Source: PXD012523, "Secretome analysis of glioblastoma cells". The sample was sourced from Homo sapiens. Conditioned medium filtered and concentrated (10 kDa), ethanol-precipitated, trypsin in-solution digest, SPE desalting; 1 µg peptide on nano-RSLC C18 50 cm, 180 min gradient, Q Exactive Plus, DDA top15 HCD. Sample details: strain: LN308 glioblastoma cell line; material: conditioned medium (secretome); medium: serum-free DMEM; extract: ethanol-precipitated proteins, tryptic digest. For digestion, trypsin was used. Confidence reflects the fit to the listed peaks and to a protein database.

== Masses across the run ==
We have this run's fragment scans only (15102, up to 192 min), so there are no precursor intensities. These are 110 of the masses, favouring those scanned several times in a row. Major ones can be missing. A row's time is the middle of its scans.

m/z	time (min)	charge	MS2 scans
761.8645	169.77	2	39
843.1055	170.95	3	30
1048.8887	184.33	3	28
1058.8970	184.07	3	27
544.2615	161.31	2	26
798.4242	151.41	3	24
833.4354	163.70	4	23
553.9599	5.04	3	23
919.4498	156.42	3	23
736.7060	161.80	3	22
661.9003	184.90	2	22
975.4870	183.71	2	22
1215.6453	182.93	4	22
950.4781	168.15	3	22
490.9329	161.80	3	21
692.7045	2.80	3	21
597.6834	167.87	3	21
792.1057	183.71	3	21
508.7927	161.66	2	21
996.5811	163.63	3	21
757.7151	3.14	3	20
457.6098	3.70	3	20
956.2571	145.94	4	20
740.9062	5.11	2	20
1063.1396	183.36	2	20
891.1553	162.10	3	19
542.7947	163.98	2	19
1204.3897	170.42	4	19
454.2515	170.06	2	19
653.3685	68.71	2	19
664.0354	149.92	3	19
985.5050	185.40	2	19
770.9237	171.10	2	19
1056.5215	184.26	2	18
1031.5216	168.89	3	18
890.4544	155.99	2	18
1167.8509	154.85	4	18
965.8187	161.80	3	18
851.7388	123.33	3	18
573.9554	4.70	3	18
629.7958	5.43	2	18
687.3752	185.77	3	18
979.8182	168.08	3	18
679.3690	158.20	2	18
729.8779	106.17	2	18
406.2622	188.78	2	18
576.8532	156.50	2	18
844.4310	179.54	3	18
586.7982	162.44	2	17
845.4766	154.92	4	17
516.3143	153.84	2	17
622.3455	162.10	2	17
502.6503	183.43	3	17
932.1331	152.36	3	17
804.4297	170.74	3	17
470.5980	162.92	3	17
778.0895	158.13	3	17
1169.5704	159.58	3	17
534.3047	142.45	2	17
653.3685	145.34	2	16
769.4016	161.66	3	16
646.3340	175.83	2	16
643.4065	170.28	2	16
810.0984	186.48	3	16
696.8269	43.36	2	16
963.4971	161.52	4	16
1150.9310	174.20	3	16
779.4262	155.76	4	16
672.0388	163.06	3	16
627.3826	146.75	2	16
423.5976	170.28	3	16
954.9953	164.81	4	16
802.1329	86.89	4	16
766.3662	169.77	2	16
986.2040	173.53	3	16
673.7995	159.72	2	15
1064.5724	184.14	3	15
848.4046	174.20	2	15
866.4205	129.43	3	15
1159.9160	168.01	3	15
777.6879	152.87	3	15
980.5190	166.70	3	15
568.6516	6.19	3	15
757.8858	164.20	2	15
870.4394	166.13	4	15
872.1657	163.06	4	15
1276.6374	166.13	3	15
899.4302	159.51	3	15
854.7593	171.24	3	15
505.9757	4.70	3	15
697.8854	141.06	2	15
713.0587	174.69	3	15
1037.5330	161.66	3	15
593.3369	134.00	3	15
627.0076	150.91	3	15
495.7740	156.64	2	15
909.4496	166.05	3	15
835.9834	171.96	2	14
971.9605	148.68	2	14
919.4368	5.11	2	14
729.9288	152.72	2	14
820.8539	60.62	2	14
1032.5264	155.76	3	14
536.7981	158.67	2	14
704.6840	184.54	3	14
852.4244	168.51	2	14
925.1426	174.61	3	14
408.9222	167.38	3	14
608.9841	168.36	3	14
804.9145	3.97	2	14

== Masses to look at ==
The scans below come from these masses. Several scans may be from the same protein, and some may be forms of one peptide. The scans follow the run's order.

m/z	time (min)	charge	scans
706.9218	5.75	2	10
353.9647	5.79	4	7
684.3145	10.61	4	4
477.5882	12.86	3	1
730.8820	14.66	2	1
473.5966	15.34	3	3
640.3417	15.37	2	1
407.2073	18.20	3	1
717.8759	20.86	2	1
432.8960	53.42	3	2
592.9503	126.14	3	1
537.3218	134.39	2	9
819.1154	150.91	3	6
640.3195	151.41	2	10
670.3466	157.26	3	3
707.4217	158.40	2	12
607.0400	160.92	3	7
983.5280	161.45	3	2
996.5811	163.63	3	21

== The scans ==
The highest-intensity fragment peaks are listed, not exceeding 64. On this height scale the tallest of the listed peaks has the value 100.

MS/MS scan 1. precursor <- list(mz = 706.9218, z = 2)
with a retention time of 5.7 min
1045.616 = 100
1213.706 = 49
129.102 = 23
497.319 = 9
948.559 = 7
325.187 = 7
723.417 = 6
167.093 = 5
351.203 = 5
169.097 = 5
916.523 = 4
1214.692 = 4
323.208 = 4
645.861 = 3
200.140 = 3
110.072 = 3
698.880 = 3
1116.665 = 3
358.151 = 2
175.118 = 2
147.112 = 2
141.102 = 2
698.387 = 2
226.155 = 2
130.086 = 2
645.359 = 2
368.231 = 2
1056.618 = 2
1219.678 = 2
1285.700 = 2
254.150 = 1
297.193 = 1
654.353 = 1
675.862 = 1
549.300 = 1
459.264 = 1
Annotated peaks: 175.118 -> y1; 497.319 -> y4; 723.417 -> y6; 948.559 -> y8; 1045.616 -> y9; 1116.665 -> y10; 1213.706 -> y11; 200.140 -> b2; 297.193 -> b3; 368.231 -> b4; 916.523 -> b9; 351.203 -> b4-NH3; 141.102 -> internal PA-CO; 169.097 -> internal PA; 226.155 -> internal KP; 323.208 -> internal PPK; 549.300 -> internal PPKPE
Candidates:
#1 AKPAPPKPEPKPR 98%
From: High mobility group nucleosome-binding domain-containing protein 3 (HMGN3, Q15651)

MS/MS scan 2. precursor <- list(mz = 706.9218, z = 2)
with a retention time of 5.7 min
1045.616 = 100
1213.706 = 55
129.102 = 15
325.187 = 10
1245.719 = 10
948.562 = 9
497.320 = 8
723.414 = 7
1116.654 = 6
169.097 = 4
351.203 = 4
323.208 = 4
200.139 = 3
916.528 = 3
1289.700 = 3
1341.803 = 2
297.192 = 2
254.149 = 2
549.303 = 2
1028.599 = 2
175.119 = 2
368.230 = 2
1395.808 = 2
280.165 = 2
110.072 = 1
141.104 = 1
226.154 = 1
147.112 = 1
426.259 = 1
Same precursor as scan 1 and at about the same time. Recurring here: that scan's b9, y1, y4, y6, y8, y9, y10 and y11.
Annotated peaks: 175.119 -> y1; 497.320 -> y4; 723.414 -> y6; 426.259 -> y7++; 948.562 -> y8; 1045.616 -> y9; 1116.654 -> y10; 1213.706 -> y11; 1341.803 -> y12; 200.139 -> b2; 297.192 -> b3; 368.230 -> b4; 916.528 -> b9; 1028.599 -> y9-NH3; 280.165 -> b3-NH3; 351.203 -> b4-NH3; 141.104 -> internal PA-CO; 169.097 -> internal PA; 226.154 -> internal KP; 323.208 -> internal PPK; 549.303 -> internal PPKPE
Candidates:
#1 AKPAPPKPEPKPR 99%
From: High mobility group nucleosome-binding domain-containing protein 3 (HMGN3, Q15651)

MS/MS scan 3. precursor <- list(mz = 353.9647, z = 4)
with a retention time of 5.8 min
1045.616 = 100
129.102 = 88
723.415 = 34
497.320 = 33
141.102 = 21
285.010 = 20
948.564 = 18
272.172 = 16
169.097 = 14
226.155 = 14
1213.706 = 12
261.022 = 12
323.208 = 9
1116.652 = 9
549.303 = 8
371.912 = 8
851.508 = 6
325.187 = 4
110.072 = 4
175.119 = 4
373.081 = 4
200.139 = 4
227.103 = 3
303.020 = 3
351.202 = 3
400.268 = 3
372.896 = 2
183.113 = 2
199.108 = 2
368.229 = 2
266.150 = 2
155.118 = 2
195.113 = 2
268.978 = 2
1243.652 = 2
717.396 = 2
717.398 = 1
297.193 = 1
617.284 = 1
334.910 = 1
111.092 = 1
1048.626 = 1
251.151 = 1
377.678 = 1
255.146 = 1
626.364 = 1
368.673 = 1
The same neutral mass as scan 1, in a different charge state and at about the same time. The peaks in common include scan 1's b4, y1, y4, y6, y8, y9, y10 and y11.
Annotated peaks: 175.119 -> y1; 272.172 -> y2; 400.268 -> y3; 497.320 -> y4; 626.364 -> y5; 723.415 -> y6; 851.508 -> y7; 948.564 -> y8; 1045.616 -> y9; 1116.652 -> y10; 1213.706 -> y11; 200.139 -> b2; 297.193 -> b3; 368.229 -> b4; 255.146 -> y2-NH3; 183.113 -> b2-NH3; 351.202 -> b4-NH3; 141.102 -> internal PA-CO; 169.097 -> internal PA; 195.113 -> internal PP; 199.108 -> internal PE-CO; 226.155 -> internal KP; 227.103 -> internal PE; 266.150 -> internal PAP; 323.208 -> internal PPK; 549.303 -> internal PPKPE
Candidates:
#1 AKPAPPKPEPKPR 98%
From: High mobility group nucleosome-binding domain-containing protein 3 (HMGN3, Q15651)

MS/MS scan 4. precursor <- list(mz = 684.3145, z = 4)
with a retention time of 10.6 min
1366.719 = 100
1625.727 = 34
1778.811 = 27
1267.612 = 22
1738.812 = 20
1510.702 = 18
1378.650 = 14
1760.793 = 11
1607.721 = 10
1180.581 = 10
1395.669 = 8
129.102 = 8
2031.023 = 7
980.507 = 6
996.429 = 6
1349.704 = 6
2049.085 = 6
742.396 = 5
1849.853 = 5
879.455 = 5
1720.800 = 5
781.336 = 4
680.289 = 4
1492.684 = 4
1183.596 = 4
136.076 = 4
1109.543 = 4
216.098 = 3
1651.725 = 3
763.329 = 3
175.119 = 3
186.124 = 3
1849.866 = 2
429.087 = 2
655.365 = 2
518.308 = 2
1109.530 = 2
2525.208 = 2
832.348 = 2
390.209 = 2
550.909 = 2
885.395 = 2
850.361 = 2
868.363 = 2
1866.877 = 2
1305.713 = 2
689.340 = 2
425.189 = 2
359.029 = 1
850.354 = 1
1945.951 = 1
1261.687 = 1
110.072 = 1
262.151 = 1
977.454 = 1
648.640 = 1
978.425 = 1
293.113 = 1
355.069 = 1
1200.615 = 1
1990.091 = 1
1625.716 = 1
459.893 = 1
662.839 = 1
Annotated peaks: 175.119 -> y1; 262.151 -> y2; 390.209 -> y3; 518.308 -> y4; 655.365 -> y5; 742.396 -> y6; 879.455 -> y7; 980.507 -> y8; 1109.543 -> y9; 1180.581 -> y10; 1267.612 -> y11; 1395.669 -> y12; 1510.702 -> y13; 1625.727 -> y14; 1738.812 -> y15; 1866.877 -> y16; 977.454 -> y17++; 186.124 -> b2; 680.289 -> b6; 781.336 -> b7; 868.363 -> b8; 996.429 -> b9; 1378.650 -> y12-NH3; 689.340 -> y12-H2O++; 1492.684 -> y13-H2O; 1607.721 -> y14-H2O; 1720.800 -> y15-H2O; 1849.853 -> y16-NH3; 763.329 -> b7-H2O; 978.425 -> b9-H2O; 216.098 -> internal SQ; 293.113 -> internal YE; 110.072 -> Imm-H; 136.076 -> Imm-Y
Candidates:
#1 GKDSYETSQLDDQSAETHSHKQSR 98%
From: Osteopontin (SPP1, P10451)

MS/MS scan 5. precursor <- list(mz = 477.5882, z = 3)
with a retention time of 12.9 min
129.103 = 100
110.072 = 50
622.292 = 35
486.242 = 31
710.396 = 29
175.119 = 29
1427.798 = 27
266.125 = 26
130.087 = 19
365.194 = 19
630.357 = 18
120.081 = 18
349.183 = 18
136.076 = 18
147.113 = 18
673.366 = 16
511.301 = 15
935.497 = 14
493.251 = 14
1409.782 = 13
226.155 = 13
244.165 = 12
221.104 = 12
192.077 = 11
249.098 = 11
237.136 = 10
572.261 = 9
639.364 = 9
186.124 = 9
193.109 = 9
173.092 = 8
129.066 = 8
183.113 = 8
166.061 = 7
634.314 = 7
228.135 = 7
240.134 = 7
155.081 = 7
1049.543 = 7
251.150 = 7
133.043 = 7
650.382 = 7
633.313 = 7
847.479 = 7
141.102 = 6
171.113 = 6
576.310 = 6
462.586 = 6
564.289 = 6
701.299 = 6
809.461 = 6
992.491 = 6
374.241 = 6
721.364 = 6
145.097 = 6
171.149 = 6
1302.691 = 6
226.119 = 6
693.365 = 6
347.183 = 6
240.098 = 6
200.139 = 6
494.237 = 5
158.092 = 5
Annotated peaks: 147.113 -> y1; 374.241 -> y3; 511.301 -> y4; 639.364 -> y5; 710.396 -> y6; 809.461 -> y7; 1302.691 -> y11; 129.066 -> b1; 266.125 -> b2; 365.194 -> b3; 493.251 -> b4; 622.292 -> b5; 721.364 -> b6; 129.103 -> y1-H2O; 130.087 -> y1-NH3; 693.365 -> y6-NH3; 1049.543 -> y9-NH3; 347.183 -> b3-H2O; 634.314 -> b11-NH3++; 494.237 -> internal HVQE; 110.072 -> Imm-H
Candidates:
#1 (+57.02)-AHVQEVAQHNLK 65%
#2 AH(+57.02)VQEVAQHNLK 20%
From: Kinectin (KTN1, Q86UP2)

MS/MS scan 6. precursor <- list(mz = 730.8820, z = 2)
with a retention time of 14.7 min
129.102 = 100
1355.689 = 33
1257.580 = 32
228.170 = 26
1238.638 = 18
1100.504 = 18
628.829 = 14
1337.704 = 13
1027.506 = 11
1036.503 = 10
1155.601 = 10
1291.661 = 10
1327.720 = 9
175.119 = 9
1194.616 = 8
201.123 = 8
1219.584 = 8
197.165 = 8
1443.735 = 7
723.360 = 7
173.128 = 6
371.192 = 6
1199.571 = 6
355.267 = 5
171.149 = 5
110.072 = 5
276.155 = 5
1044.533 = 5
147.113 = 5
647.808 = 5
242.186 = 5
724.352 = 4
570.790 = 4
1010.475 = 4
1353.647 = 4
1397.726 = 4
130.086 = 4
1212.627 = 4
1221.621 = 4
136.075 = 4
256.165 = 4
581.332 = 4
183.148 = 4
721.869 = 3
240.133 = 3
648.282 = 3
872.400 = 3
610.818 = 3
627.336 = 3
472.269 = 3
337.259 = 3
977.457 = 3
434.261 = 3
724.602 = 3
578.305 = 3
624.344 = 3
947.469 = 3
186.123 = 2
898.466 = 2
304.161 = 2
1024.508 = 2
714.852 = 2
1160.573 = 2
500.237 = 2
Annotated peaks: 434.261 -> y4; 977.457 -> y9; 1219.584 -> y11; 242.186 -> b2; 355.267 -> b3; 898.466 -> b8; 1027.506 -> b9; 1155.601 -> b10; 578.305 -> b10++; 628.829 -> b11++; 337.259 -> b3-H2O; 581.332 -> b5-NH3; 1010.475 -> b9-NH3; 1238.638 -> b11-H2O; 1337.704 -> b12-H2O
Candidates:
#1 KIIENGENEKTVS 99%
From: Oligoribonuclease, mitochondrial (REXO2, Q9Y3B8)

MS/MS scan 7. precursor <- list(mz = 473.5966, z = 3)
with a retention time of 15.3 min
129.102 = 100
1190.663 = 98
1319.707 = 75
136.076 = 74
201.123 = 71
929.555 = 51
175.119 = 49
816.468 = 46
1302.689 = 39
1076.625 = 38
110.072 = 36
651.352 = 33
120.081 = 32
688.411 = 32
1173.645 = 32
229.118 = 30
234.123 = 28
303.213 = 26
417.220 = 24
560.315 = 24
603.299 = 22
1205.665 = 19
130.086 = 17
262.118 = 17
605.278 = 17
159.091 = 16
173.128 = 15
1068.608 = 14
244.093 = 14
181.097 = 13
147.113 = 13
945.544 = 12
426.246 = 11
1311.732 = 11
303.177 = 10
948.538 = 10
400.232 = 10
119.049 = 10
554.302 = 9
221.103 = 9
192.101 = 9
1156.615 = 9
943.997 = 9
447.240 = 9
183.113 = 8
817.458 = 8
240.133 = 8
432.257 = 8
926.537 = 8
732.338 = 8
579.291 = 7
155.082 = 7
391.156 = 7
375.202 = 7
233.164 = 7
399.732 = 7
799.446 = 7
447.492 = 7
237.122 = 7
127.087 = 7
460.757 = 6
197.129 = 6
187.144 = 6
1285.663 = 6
Annotated peaks: 175.119 -> y1; 303.213 -> y2; 432.257 -> y3; 560.315 -> y4; 688.411 -> y5; 816.468 -> y6; 929.555 -> y7; 1076.625 -> y8; 1190.663 -> y9; 1319.707 -> y10; 229.118 -> b2; 799.446 -> y6-NH3; 399.732 -> y6-H2O++; 1173.645 -> y9-NH3; 1302.689 -> y10-NH3; 651.352 -> y10-H2O++; 201.123 -> a2; 234.123 -> internal NF-CO; 244.093 -> internal EN; 262.118 -> internal NF; 375.202 -> internal NFI; 120.081 -> Imm-F
Candidates:
#1 VENFIQKQEKR 99%
From: Phosphatidylinositol transfer protein beta isoform (PITPNB, P48739)

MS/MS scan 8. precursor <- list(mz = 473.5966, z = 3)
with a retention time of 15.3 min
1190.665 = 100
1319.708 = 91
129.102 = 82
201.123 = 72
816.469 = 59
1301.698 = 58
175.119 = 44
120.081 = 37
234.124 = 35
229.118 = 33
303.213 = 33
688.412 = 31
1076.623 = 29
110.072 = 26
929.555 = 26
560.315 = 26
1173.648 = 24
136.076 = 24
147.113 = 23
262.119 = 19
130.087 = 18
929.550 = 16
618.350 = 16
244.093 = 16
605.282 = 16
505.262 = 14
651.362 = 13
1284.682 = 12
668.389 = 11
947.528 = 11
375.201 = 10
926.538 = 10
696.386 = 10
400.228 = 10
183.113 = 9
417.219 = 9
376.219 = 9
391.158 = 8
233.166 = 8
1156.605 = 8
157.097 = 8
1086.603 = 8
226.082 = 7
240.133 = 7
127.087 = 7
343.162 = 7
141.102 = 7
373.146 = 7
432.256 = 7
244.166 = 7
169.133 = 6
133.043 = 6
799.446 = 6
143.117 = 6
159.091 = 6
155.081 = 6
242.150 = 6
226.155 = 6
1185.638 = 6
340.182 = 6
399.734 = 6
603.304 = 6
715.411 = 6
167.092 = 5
Same precursor as scan 7 and at about the same time. Shared peaks include that scan's y3, y4, y5, y6, y7, y8, y9 and y10.
Annotated peaks: 175.119 -> y1; 303.213 -> y2; 432.256 -> y3; 560.315 -> y4; 688.412 -> y5; 816.469 -> y6; 929.555 -> y7; 1076.623 -> y8; 1190.665 -> y9; 1319.708 -> y10; 229.118 -> b2; 343.162 -> b3; 799.446 -> y6-NH3; 399.734 -> y6-H2O++; 400.228 -> y6-NH3++; 1173.648 -> y9-NH3; 1301.698 -> y10-H2O; 201.123 -> a2; 226.082 -> internal EN-H2O; 234.124 -> internal NF-CO; 242.150 -> internal IQ; 244.093 -> internal EN; 262.119 -> internal NF; 375.201 -> internal NFI; 391.158 -> internal ENF; 120.081 -> Imm-F
Candidates:
#1 VENFIQKQEKR 99%
From: Phosphatidylinositol transfer protein beta isoform (PITPNB, P48739)

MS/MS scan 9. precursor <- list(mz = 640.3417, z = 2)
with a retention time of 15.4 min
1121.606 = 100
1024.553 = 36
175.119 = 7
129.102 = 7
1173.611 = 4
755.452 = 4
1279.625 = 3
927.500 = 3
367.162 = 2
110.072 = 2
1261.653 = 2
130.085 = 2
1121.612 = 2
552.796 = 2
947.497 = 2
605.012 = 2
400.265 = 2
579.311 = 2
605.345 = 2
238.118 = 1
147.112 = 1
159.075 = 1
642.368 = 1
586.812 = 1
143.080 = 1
Annotated peaks: 175.119 -> y1; 400.265 -> y3; 642.368 -> y5; 755.452 -> y6; 927.500 -> y8; 1024.553 -> y9; 1121.606 -> y10; 159.075 -> b2; 552.796 -> y10-NH3++; 238.118 -> b3-H2O; 367.162 -> internal PPGD
Candidates:
#1 ASPPGDLQNPKR 99%
From: DNA fragmentation factor subunit alpha (DFFA, O00273)

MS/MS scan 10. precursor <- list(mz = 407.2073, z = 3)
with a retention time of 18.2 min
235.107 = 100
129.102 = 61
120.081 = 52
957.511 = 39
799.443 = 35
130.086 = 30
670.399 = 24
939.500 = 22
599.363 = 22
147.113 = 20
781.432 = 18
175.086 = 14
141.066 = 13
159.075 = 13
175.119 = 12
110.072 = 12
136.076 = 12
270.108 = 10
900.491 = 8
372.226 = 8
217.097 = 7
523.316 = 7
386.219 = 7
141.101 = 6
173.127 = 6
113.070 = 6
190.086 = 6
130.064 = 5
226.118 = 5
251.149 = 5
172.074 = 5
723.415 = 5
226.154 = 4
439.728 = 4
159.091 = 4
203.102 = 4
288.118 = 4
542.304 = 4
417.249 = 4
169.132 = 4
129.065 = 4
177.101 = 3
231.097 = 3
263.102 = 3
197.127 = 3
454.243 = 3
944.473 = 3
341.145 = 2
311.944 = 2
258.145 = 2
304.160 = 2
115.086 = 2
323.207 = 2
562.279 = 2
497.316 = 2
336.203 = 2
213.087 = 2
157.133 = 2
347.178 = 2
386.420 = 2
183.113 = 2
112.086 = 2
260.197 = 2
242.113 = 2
Annotated peaks: 147.113 -> y1; 372.226 -> y3; 599.363 -> y5; 670.399 -> y6; 799.443 -> y7; 900.491 -> y8; 957.511 -> y9; 263.102 -> b2; 129.102 -> y1-H2O; 130.086 -> y1-NH3; 258.145 -> y2-NH3; 781.432 -> y7-H2O; 939.500 -> y9-H2O; 235.107 -> a2; 141.066 -> internal GT-H2O; 159.075 -> internal GT; 203.102 -> internal TE-CO; 213.087 -> internal TE-H2O; 226.118 -> internal PQ; 231.097 -> internal TE; 270.108 -> internal GTE-H2O; 288.118 -> internal GTE; 112.086 -> Imm-R-NH3; 120.081 -> Imm-F
Candidates:
#1 DFGTEAARPQK 99%
From: Sclerostin (SOST, Q9BQB4)

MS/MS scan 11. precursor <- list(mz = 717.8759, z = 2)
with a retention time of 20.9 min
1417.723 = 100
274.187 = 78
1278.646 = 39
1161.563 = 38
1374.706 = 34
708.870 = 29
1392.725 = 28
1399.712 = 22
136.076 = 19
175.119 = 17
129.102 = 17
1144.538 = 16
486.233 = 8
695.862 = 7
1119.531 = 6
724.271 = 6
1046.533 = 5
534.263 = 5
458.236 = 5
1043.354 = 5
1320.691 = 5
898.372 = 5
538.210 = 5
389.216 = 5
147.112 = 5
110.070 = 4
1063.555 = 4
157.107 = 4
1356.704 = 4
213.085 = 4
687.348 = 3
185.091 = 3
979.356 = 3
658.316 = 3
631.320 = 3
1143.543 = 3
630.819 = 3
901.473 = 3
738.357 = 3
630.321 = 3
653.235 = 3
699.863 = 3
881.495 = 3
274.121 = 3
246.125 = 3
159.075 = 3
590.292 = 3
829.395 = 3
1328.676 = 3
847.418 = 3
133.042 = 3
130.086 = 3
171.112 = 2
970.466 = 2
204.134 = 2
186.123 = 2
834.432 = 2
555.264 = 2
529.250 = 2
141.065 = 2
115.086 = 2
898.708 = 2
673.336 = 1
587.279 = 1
Annotated peaks: 175.119 -> y1; 274.187 -> y2; 389.216 -> y3; 901.473 -> y7; 1278.646 -> y10; 534.263 -> b4; 1046.533 -> b8; 1161.563 -> b9; 630.819 -> b10++; 157.107 -> y1-H2O; 1143.543 -> b9-H2O; 1144.538 -> b9-NH3; 708.870 -> precursor-H2O++; 631.320 -> b10++ isotope
Candidates:
#1 RTFEQRVEDVR 99%
From: Microtubule-associated protein 1 light chain 3 beta 2 (MAP1LC3B2, A6NCE7) (or a close relative)

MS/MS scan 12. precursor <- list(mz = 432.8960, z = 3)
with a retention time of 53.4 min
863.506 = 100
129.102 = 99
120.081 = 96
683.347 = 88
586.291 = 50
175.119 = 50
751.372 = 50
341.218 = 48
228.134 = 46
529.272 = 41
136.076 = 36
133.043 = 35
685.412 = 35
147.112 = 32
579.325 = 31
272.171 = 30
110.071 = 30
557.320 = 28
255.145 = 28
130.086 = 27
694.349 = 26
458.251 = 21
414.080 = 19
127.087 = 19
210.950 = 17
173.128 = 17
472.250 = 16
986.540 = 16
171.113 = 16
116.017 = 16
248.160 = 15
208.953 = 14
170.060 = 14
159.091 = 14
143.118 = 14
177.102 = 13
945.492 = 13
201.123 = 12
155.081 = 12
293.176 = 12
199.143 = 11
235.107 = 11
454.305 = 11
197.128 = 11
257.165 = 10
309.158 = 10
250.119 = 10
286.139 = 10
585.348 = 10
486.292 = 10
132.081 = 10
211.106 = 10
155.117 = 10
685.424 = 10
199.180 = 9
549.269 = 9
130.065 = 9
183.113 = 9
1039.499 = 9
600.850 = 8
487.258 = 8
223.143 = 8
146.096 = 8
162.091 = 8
Annotated peaks: 175.119 -> y1; 272.171 -> y2; 472.250 -> y4; 529.272 -> y5; 586.291 -> y6; 683.347 -> y7; 228.134 -> b2; 341.218 -> b3; 454.305 -> b4; 255.145 -> y2-NH3; 211.106 -> b2-NH3; 133.043 -> Imm-C(cam)
Candidates:
#1 VQLLC(+57.02)PGGEAPR 99%
From: Sclerostin (SOST, Q9BQB4)

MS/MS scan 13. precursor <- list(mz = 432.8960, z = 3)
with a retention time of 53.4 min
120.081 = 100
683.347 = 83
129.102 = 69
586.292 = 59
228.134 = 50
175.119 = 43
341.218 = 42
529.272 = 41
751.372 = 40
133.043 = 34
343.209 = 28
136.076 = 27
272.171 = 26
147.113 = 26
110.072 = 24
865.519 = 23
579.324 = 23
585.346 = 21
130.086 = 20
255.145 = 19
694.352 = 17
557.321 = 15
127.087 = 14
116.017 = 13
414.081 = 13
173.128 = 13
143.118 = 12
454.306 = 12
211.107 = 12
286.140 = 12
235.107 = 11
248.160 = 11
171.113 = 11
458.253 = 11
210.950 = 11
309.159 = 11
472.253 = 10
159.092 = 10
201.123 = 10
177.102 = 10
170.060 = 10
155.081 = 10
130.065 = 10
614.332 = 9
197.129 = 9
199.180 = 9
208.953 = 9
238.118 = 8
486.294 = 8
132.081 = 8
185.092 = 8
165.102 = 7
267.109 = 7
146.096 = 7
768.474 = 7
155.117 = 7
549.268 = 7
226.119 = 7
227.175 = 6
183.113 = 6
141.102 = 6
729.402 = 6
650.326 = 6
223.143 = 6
The same precursor as scan 12 and at about the same time. The peaks in common include scan 12's b3, b4, y1, y2, y4, y5, y6 and y7.
Annotated peaks: 175.119 -> y1; 272.171 -> y2; 343.209 -> y3; 472.253 -> y4; 529.272 -> y5; 586.292 -> y6; 683.347 -> y7; 228.134 -> b2; 341.218 -> b3; 454.306 -> b4; 614.332 -> b5; 255.145 -> y2-NH3; 211.107 -> b2-NH3; 127.087 -> internal PG-CO; 155.081 -> internal PG; 199.180 -> internal LL-CO; 227.175 -> internal LL; 133.043 -> Imm-C(cam)
Candidates:
#1 VQLLC(+57.02)PGGEAPR 99%
From: Sclerostin (SOST, Q9BQB4)

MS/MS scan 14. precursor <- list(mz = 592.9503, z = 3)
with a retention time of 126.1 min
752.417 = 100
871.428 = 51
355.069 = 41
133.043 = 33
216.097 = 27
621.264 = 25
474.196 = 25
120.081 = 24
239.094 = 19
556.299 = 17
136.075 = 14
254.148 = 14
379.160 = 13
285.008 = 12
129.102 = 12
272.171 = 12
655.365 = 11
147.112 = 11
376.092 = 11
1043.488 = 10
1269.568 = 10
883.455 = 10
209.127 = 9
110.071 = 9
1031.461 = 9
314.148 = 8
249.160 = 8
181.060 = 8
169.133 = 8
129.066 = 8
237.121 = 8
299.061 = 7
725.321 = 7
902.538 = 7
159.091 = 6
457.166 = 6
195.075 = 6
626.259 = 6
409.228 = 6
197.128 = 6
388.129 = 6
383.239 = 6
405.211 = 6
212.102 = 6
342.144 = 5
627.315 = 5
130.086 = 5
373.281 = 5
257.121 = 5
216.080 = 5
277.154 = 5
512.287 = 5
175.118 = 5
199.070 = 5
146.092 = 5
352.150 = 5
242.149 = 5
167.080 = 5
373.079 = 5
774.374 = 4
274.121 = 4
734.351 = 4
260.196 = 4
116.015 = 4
Annotated peaks: 175.118 -> y1; 272.171 -> y2; 409.228 -> y3; 556.299 -> y4; 655.365 -> y5; 752.417 -> y6; 883.455 -> y7; 1043.488 -> y8; 212.102 -> b2; 474.196 -> b4; 621.264 -> b5; 734.351 -> b6; 195.075 -> b2-NH3; 342.144 -> b3-NH3; 457.166 -> b4-NH3; 110.071 -> Imm-H; 120.081 -> Imm-F; 133.043 -> Imm-C(cam)
Candidates:
#1 (+26.02)-QGFDFLC(+57.02)MPVFHPR 80%
From: Protein arginine N-methyltransferase 5 (PRMT5, O14744), if the peptide is right

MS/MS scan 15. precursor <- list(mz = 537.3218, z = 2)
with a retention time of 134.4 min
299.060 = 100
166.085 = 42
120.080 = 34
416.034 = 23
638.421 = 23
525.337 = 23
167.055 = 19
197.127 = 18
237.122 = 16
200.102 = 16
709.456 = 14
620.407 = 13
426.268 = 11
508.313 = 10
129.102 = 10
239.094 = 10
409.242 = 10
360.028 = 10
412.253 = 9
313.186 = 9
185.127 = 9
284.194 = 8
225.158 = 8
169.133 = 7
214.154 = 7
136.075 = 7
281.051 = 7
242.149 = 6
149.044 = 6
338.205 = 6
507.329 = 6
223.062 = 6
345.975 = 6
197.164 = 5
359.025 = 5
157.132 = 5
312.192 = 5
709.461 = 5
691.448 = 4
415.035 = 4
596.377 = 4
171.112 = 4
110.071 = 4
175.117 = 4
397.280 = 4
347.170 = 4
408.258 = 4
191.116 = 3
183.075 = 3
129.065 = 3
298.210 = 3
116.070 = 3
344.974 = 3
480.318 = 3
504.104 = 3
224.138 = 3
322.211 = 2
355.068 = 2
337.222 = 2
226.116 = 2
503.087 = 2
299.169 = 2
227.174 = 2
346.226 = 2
Annotated peaks: 166.085 -> y1; 237.122 -> y2; 242.149 -> b2; 426.268 -> b4; 525.337 -> b5; 638.421 -> b6; 709.461 -> b7; 347.170 -> y3-H2O; 224.138 -> b2-H2O; 337.222 -> b3-H2O; 338.205 -> b3-NH3; 408.258 -> b4-H2O; 409.242 -> b4-NH3; 507.329 -> b5-H2O; 508.313 -> b5-NH3; 620.407 -> b6-H2O; 691.448 -> b7-H2O; 214.154 -> a2; 284.194 -> internal IAV; 298.210 -> internal IIA; 313.186 -> internal LAQ; 397.280 -> internal IIAV; 412.253 -> internal VLAQ; 120.080 -> Imm-F
Candidates:
#1 QIIAVLAQAF 99%
From: Leukemia inhibitory factor (LIF, P15018)

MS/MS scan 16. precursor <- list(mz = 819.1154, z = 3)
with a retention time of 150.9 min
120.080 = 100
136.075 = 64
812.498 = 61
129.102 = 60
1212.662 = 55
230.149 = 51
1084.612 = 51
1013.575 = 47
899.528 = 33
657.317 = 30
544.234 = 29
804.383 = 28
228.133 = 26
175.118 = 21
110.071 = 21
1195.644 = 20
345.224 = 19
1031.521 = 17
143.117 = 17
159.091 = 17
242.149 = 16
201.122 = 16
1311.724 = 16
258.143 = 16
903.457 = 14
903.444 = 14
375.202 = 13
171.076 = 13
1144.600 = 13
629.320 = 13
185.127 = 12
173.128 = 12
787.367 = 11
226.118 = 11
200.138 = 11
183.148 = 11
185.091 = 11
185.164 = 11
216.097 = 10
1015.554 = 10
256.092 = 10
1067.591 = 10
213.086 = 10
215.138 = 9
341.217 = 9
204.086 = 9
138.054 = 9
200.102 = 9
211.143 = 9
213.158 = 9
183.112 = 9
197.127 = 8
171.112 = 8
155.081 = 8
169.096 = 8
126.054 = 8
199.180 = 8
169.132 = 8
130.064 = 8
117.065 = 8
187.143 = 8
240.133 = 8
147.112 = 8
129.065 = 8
Annotated peaks: 175.118 -> y1; 345.224 -> y3; 812.498 -> y8; 899.528 -> y9; 1013.575 -> y10; 1084.612 -> y11; 1212.662 -> y12; 1311.724 -> y13; 258.143 -> b2; 544.234 -> b5; 657.317 -> b6; 804.383 -> b7; 903.457 -> b8; 1031.521 -> b9; 1144.600 -> b10; 1067.591 -> y11-NH3; 1195.644 -> y12-NH3; 240.133 -> b2-H2O; 787.367 -> b7-NH3; 117.065 -> a1; 230.149 -> a2; 629.320 -> a6; 143.117 -> internal GI-CO; 169.096 -> internal PA; 171.112 -> internal GI; 173.128 -> internal SL-CO; 183.112 -> internal SL-H2O; 185.091 -> internal SP; 185.164 -> internal LV-CO; 200.102 -> internal QA; 200.138 -> internal VQ-CO; 201.122 -> internal SL; 213.158 -> internal LV; 228.133 -> internal VQ; 242.149 -> internal QL; 341.217 -> internal VQL; 375.202 -> internal FVQ; 120.080 -> Imm-F
Candidates:
#1 (+57.02)-SIDNGIFVQLVQANSPASLVGLR 40%
#2 SID(+57.02)NGIFVQLVQANSPASLVGLR 10%
From: Syntenin-1 (SDCBP, O00560), if the peptide is right

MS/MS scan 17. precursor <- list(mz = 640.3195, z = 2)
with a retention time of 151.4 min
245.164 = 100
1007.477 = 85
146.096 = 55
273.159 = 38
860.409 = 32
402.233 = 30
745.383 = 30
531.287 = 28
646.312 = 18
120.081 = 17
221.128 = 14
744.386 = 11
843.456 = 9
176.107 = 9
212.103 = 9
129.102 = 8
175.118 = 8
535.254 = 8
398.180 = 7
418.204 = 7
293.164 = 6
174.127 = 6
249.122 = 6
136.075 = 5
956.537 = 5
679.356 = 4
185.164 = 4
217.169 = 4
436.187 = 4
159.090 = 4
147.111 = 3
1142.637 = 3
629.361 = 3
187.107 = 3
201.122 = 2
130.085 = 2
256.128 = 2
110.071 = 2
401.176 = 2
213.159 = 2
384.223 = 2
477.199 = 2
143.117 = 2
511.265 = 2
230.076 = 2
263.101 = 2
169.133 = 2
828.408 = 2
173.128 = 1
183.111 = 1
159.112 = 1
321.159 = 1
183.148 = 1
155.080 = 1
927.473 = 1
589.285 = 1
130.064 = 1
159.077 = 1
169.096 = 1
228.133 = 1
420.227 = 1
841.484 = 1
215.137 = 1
Annotated peaks: 175.118 -> y1; 418.204 -> y4; 531.287 -> y5; 646.312 -> y6; 745.383 -> y7; 860.409 -> y8; 1007.477 -> y9; 273.159 -> b2; 420.227 -> b3; 535.254 -> b4; 401.176 -> y4-NH3; 245.164 -> a2; 228.133 -> internal IGG; 263.101 -> internal FD; 477.199 -> internal FDVD; 120.081 -> Imm-F
Candidates:
#1 (+26.02)-VFFDVDIGGER 80%
From: Peptidyl-prolyl cis-trans isomerase D (PPID, Q08752), if the peptide is right

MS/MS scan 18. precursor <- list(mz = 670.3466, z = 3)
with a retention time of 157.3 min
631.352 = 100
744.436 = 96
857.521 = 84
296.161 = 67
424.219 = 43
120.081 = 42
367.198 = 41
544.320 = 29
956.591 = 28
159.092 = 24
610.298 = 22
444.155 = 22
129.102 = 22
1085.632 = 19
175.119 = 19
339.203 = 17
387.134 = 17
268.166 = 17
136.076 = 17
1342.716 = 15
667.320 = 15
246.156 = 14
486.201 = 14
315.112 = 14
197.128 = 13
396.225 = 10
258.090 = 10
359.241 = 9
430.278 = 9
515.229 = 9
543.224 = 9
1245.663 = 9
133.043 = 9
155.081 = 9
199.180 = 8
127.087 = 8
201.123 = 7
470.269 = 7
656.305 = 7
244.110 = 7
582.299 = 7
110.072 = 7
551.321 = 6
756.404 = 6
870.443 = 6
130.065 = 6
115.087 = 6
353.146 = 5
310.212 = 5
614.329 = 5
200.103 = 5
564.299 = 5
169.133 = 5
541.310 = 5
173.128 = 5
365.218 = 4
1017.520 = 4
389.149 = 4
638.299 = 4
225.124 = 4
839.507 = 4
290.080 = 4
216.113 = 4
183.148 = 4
Annotated peaks: 175.119 -> y1; 246.156 -> y2; 359.241 -> y3; 430.278 -> y4; 544.320 -> y5; 631.352 -> y6; 744.436 -> y7; 857.521 -> y8; 956.591 -> y9; 1085.632 -> y10; 1245.663 -> y11; 1342.716 -> y12; 225.124 -> b2; 296.161 -> b3; 367.198 -> b4; 424.219 -> b5; 610.298 -> b6; 667.320 -> b7; 614.329 -> y6-NH3; 839.507 -> y8-H2O; 197.128 -> a2; 268.166 -> a3; 339.203 -> a4; 396.225 -> a5; 582.299 -> a6; 127.087 -> internal GP-CO; 155.081 -> internal GP; 173.128 -> internal LS-CO; 200.103 -> internal AAG; 201.123 -> internal LS; 216.113 -> internal GW-CO; 244.110 -> internal GW; 258.090 -> internal PC(+57.02); 290.080 -> internal C(+57.02)E; 315.112 -> internal GPC(+57.02); 387.134 -> internal PC(+57.02)E; 389.149 -> internal C(+57.02)EV; 444.155 -> internal GPC(+57.02)E; 486.201 -> internal PC(+57.02)EV; 133.043 -> Imm-C(cam); 159.092 -> Imm-W
Candidates:
#1 (-17.03)-QLAAGWGPC(+57.02)EVLLSNALAR 99%
From: Lysosomal alpha-mannosidase (MAN2B1, O00754)

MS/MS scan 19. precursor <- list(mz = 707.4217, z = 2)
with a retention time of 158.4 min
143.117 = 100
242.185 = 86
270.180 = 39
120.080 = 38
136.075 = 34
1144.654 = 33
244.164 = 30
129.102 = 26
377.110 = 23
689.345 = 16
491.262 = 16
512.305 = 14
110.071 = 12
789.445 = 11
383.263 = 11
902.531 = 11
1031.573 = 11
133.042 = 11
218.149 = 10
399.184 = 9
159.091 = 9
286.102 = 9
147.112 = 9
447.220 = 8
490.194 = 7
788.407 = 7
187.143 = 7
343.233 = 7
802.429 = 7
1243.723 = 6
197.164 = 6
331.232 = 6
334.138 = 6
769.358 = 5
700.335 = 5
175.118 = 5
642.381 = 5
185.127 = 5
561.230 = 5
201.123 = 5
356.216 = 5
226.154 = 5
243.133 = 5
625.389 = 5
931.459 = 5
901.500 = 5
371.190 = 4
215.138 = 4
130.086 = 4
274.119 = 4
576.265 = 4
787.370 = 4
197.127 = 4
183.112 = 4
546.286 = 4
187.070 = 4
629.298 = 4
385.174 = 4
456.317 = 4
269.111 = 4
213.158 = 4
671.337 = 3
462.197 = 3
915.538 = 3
Annotated peaks: 147.112 -> y1; 244.164 -> y2; 343.233 -> y3; 456.317 -> y4; 642.381 -> y6; 789.445 -> y7; 902.531 -> y8; 1031.573 -> y9; 1144.654 -> y10; 1243.723 -> y11; 270.180 -> b2; 383.263 -> b3; 512.305 -> b4; 625.389 -> b5; 129.102 -> y1-H2O; 130.086 -> y1-NH3; 226.154 -> y2-H2O; 143.117 -> a1; 242.185 -> a2; 187.070 -> internal AD; 197.127 -> internal VP; 213.158 -> internal VL; 215.138 -> internal LE-CO; 243.133 -> internal LE; 334.138 -> internal FAD; 356.216 -> internal LEL; 447.220 -> internal LFAD; 120.080 -> Imm-F
Candidates:
#1 (+57.02)-IVLELFADIVPK 85%
From: Peptidyl-prolyl cis-trans isomerase D (PPID, Q08752)

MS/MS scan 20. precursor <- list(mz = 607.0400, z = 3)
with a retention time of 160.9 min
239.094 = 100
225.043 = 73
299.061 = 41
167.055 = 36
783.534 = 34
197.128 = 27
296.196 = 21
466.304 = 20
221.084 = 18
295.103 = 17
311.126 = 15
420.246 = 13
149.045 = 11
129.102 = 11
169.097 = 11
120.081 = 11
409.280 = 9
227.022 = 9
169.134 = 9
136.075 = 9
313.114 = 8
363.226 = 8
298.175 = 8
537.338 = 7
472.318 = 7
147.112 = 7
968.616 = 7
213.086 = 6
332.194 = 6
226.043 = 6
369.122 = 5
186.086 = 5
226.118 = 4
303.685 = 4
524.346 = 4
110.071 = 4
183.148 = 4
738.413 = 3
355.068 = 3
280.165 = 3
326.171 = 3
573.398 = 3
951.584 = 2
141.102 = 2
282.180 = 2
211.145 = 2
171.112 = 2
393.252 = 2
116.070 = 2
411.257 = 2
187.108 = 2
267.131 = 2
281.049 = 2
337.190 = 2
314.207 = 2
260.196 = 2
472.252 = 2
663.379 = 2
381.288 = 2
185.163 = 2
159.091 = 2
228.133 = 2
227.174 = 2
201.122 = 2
Annotated peaks: 147.112 -> y1; 260.196 -> y2; 573.398 -> y5; 783.534 -> y7; 968.616 -> y9; 197.128 -> b2; 296.196 -> b3; 409.280 -> b4; 466.304 -> b5; 537.338 -> b6; 738.413 -> b9; 129.102 -> y1-H2O; 951.584 -> y9-NH3; 663.379 -> b8-H2O; 169.134 -> a2; 381.288 -> a4; 228.133 -> internal GGI; 280.165 -> internal PLS-H2O; 298.175 -> internal PLS; 314.207 -> internal LSL; 411.257 -> internal PLSL; 524.346 -> internal PLSLL
Candidates:
#1 (+26.02)-VAVLGASGGIGQPLSLLLK 90%
From: Malate dehydrogenase, mitochondrial (MDH2, P40926)

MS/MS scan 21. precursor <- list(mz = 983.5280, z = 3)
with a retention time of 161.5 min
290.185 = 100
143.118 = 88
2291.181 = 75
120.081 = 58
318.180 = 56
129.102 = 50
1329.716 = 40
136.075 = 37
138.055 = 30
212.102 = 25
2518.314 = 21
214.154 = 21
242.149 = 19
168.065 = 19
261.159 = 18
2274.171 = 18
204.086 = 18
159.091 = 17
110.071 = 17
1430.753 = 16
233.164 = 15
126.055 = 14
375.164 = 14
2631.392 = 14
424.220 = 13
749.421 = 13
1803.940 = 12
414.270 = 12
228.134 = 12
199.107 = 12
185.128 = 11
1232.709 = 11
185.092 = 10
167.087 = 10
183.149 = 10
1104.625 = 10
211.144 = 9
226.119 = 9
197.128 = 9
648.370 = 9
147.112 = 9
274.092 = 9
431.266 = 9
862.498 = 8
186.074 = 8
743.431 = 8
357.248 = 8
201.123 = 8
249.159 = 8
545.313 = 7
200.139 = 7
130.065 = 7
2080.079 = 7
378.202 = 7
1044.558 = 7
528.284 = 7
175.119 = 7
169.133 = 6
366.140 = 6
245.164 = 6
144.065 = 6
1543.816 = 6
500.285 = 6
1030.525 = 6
Annotated peaks: 147.112 -> y1; 357.248 -> y3; 414.270 -> y4; 648.370 -> y6; 749.421 -> y7; 862.498 -> y8; 1104.625 -> y10; 1232.709 -> y11; 1803.940 -> y16; 2080.079 -> y18; 2291.181 -> y20; 2518.314 -> y23; 2631.392 -> y24; 318.180 -> b2; 431.266 -> b3; 545.313 -> b5; 129.102 -> y1-H2O; 2274.171 -> y20-NH3; 143.118 -> a1; 290.185 -> a2; 183.149 -> internal LP-CO; 200.139 -> internal LN-CO; 211.144 -> internal LP; 212.102 -> internal PN; 228.134 -> internal LN; 233.164 -> internal FI-CO; 261.159 -> internal FI; 375.164 -> internal PNY; 120.081 -> Imm-F; 136.075 -> Imm-Y
Candidates:
#1 (+57.02)-LFIGGLPNYLNDDQVKELLTSFGPLK 60%
From: Splicing factor U2AF 65 kDa subunit (U2AF2, P26368), if the peptide is right

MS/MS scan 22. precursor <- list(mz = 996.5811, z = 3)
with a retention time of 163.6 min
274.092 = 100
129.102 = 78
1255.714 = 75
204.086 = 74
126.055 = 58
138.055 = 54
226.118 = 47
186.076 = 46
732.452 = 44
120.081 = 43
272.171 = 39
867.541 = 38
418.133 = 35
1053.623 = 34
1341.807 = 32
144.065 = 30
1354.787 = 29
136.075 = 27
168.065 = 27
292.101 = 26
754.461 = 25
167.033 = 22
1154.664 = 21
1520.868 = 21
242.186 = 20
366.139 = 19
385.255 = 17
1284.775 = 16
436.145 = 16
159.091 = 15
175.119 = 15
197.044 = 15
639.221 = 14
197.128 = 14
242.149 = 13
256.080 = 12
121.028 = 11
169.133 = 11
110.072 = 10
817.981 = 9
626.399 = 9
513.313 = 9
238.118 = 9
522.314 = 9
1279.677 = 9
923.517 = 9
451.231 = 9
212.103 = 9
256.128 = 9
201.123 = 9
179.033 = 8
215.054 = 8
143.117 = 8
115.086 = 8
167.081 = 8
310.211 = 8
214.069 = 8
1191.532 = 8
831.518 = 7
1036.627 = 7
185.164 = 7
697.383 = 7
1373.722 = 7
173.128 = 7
Annotated peaks: 175.119 -> y1; 272.171 -> y2; 385.255 -> y3; 513.313 -> y4; 626.399 -> y5; 754.461 -> y6; 867.541 -> y7; 1053.623 -> y8; 1154.664 -> y9; 1255.714 -> y10; 1354.787 -> y11; 242.186 -> b2; 1520.868 -> b13; 159.091 -> Imm-W
Candidates:
#1 LKPEIKDVIEQLNLVTTWLQLQIPR 99%
From: Proteasome activator complex subunit 1 (PSME1, Q06323)

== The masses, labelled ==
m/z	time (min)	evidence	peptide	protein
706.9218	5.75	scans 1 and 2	AKPAPPKPEPKPR	HMGN3
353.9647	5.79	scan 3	AKPAPPKPEPKPR	HMGN3
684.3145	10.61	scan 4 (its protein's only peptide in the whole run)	GKDSYETSQLDDQSAETHSHKQSR	SPP1 (rests on one peptide)
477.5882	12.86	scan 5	(+57.02)-AHVQEVAQHNLK (site uncertain)	KTN1
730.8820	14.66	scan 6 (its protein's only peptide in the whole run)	KIIENGENEKTVS	REXO2 (rests on one peptide)
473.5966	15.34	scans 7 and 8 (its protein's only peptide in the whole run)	VENFIQKQEKR	PITPNB (rests on one peptide)
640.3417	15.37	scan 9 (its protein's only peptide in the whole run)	ASPPGDLQNPKR	DFFA (rests on one peptide)
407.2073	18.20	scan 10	DFGTEAARPQK	SOST
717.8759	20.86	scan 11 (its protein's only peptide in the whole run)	RTFEQRVEDVR	MAP1LC3B2 (or a close relative) (rests on one peptide)
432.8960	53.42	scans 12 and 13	VQLLC(+57.02)PGGEAPR	SOST
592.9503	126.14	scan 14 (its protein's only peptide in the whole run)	(+26.02)-QGFDFLC(+57.02)MPVFHPR (uncertain)	PRMT5, if the peptide is right (rests on one peptide)
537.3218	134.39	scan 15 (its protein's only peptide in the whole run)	QIIAVLAQAF	LIF (rests on one peptide)
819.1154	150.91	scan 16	(+57.02)-SIDNGIFVQLVQANSPASLVGLR (only a guess)	SDCBP, if the peptide is right
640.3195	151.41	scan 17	(+26.02)-VFFDVDIGGER (uncertain)	PPID, if the peptide is right
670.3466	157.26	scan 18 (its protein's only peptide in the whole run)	(-17.03)-QLAAGWGPC(+57.02)EVLLSNALAR	MAN2B1 (rests on one peptide)
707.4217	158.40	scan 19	(+57.02)-IVLELFADIVPK	PPID
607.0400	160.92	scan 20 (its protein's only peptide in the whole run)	(+26.02)-VAVLGASGGIGQPLSLLLK	MDH2 (rests on one peptide)
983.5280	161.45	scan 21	(+57.02)-LFIGGLPNYLNDDQVKELLTSFGPLK (uncertain)	U2AF2, if the peptide is right
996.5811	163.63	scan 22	LKPEIKDVIEQLNLVTTWLQLQIPR	PSME1

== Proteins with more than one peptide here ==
- Scans 10, 12 and 13: 2 peptides of Sclerostin (SOST, Q9BQB4). These scans cover residues 144-155 and 181-191 of its 213 residues.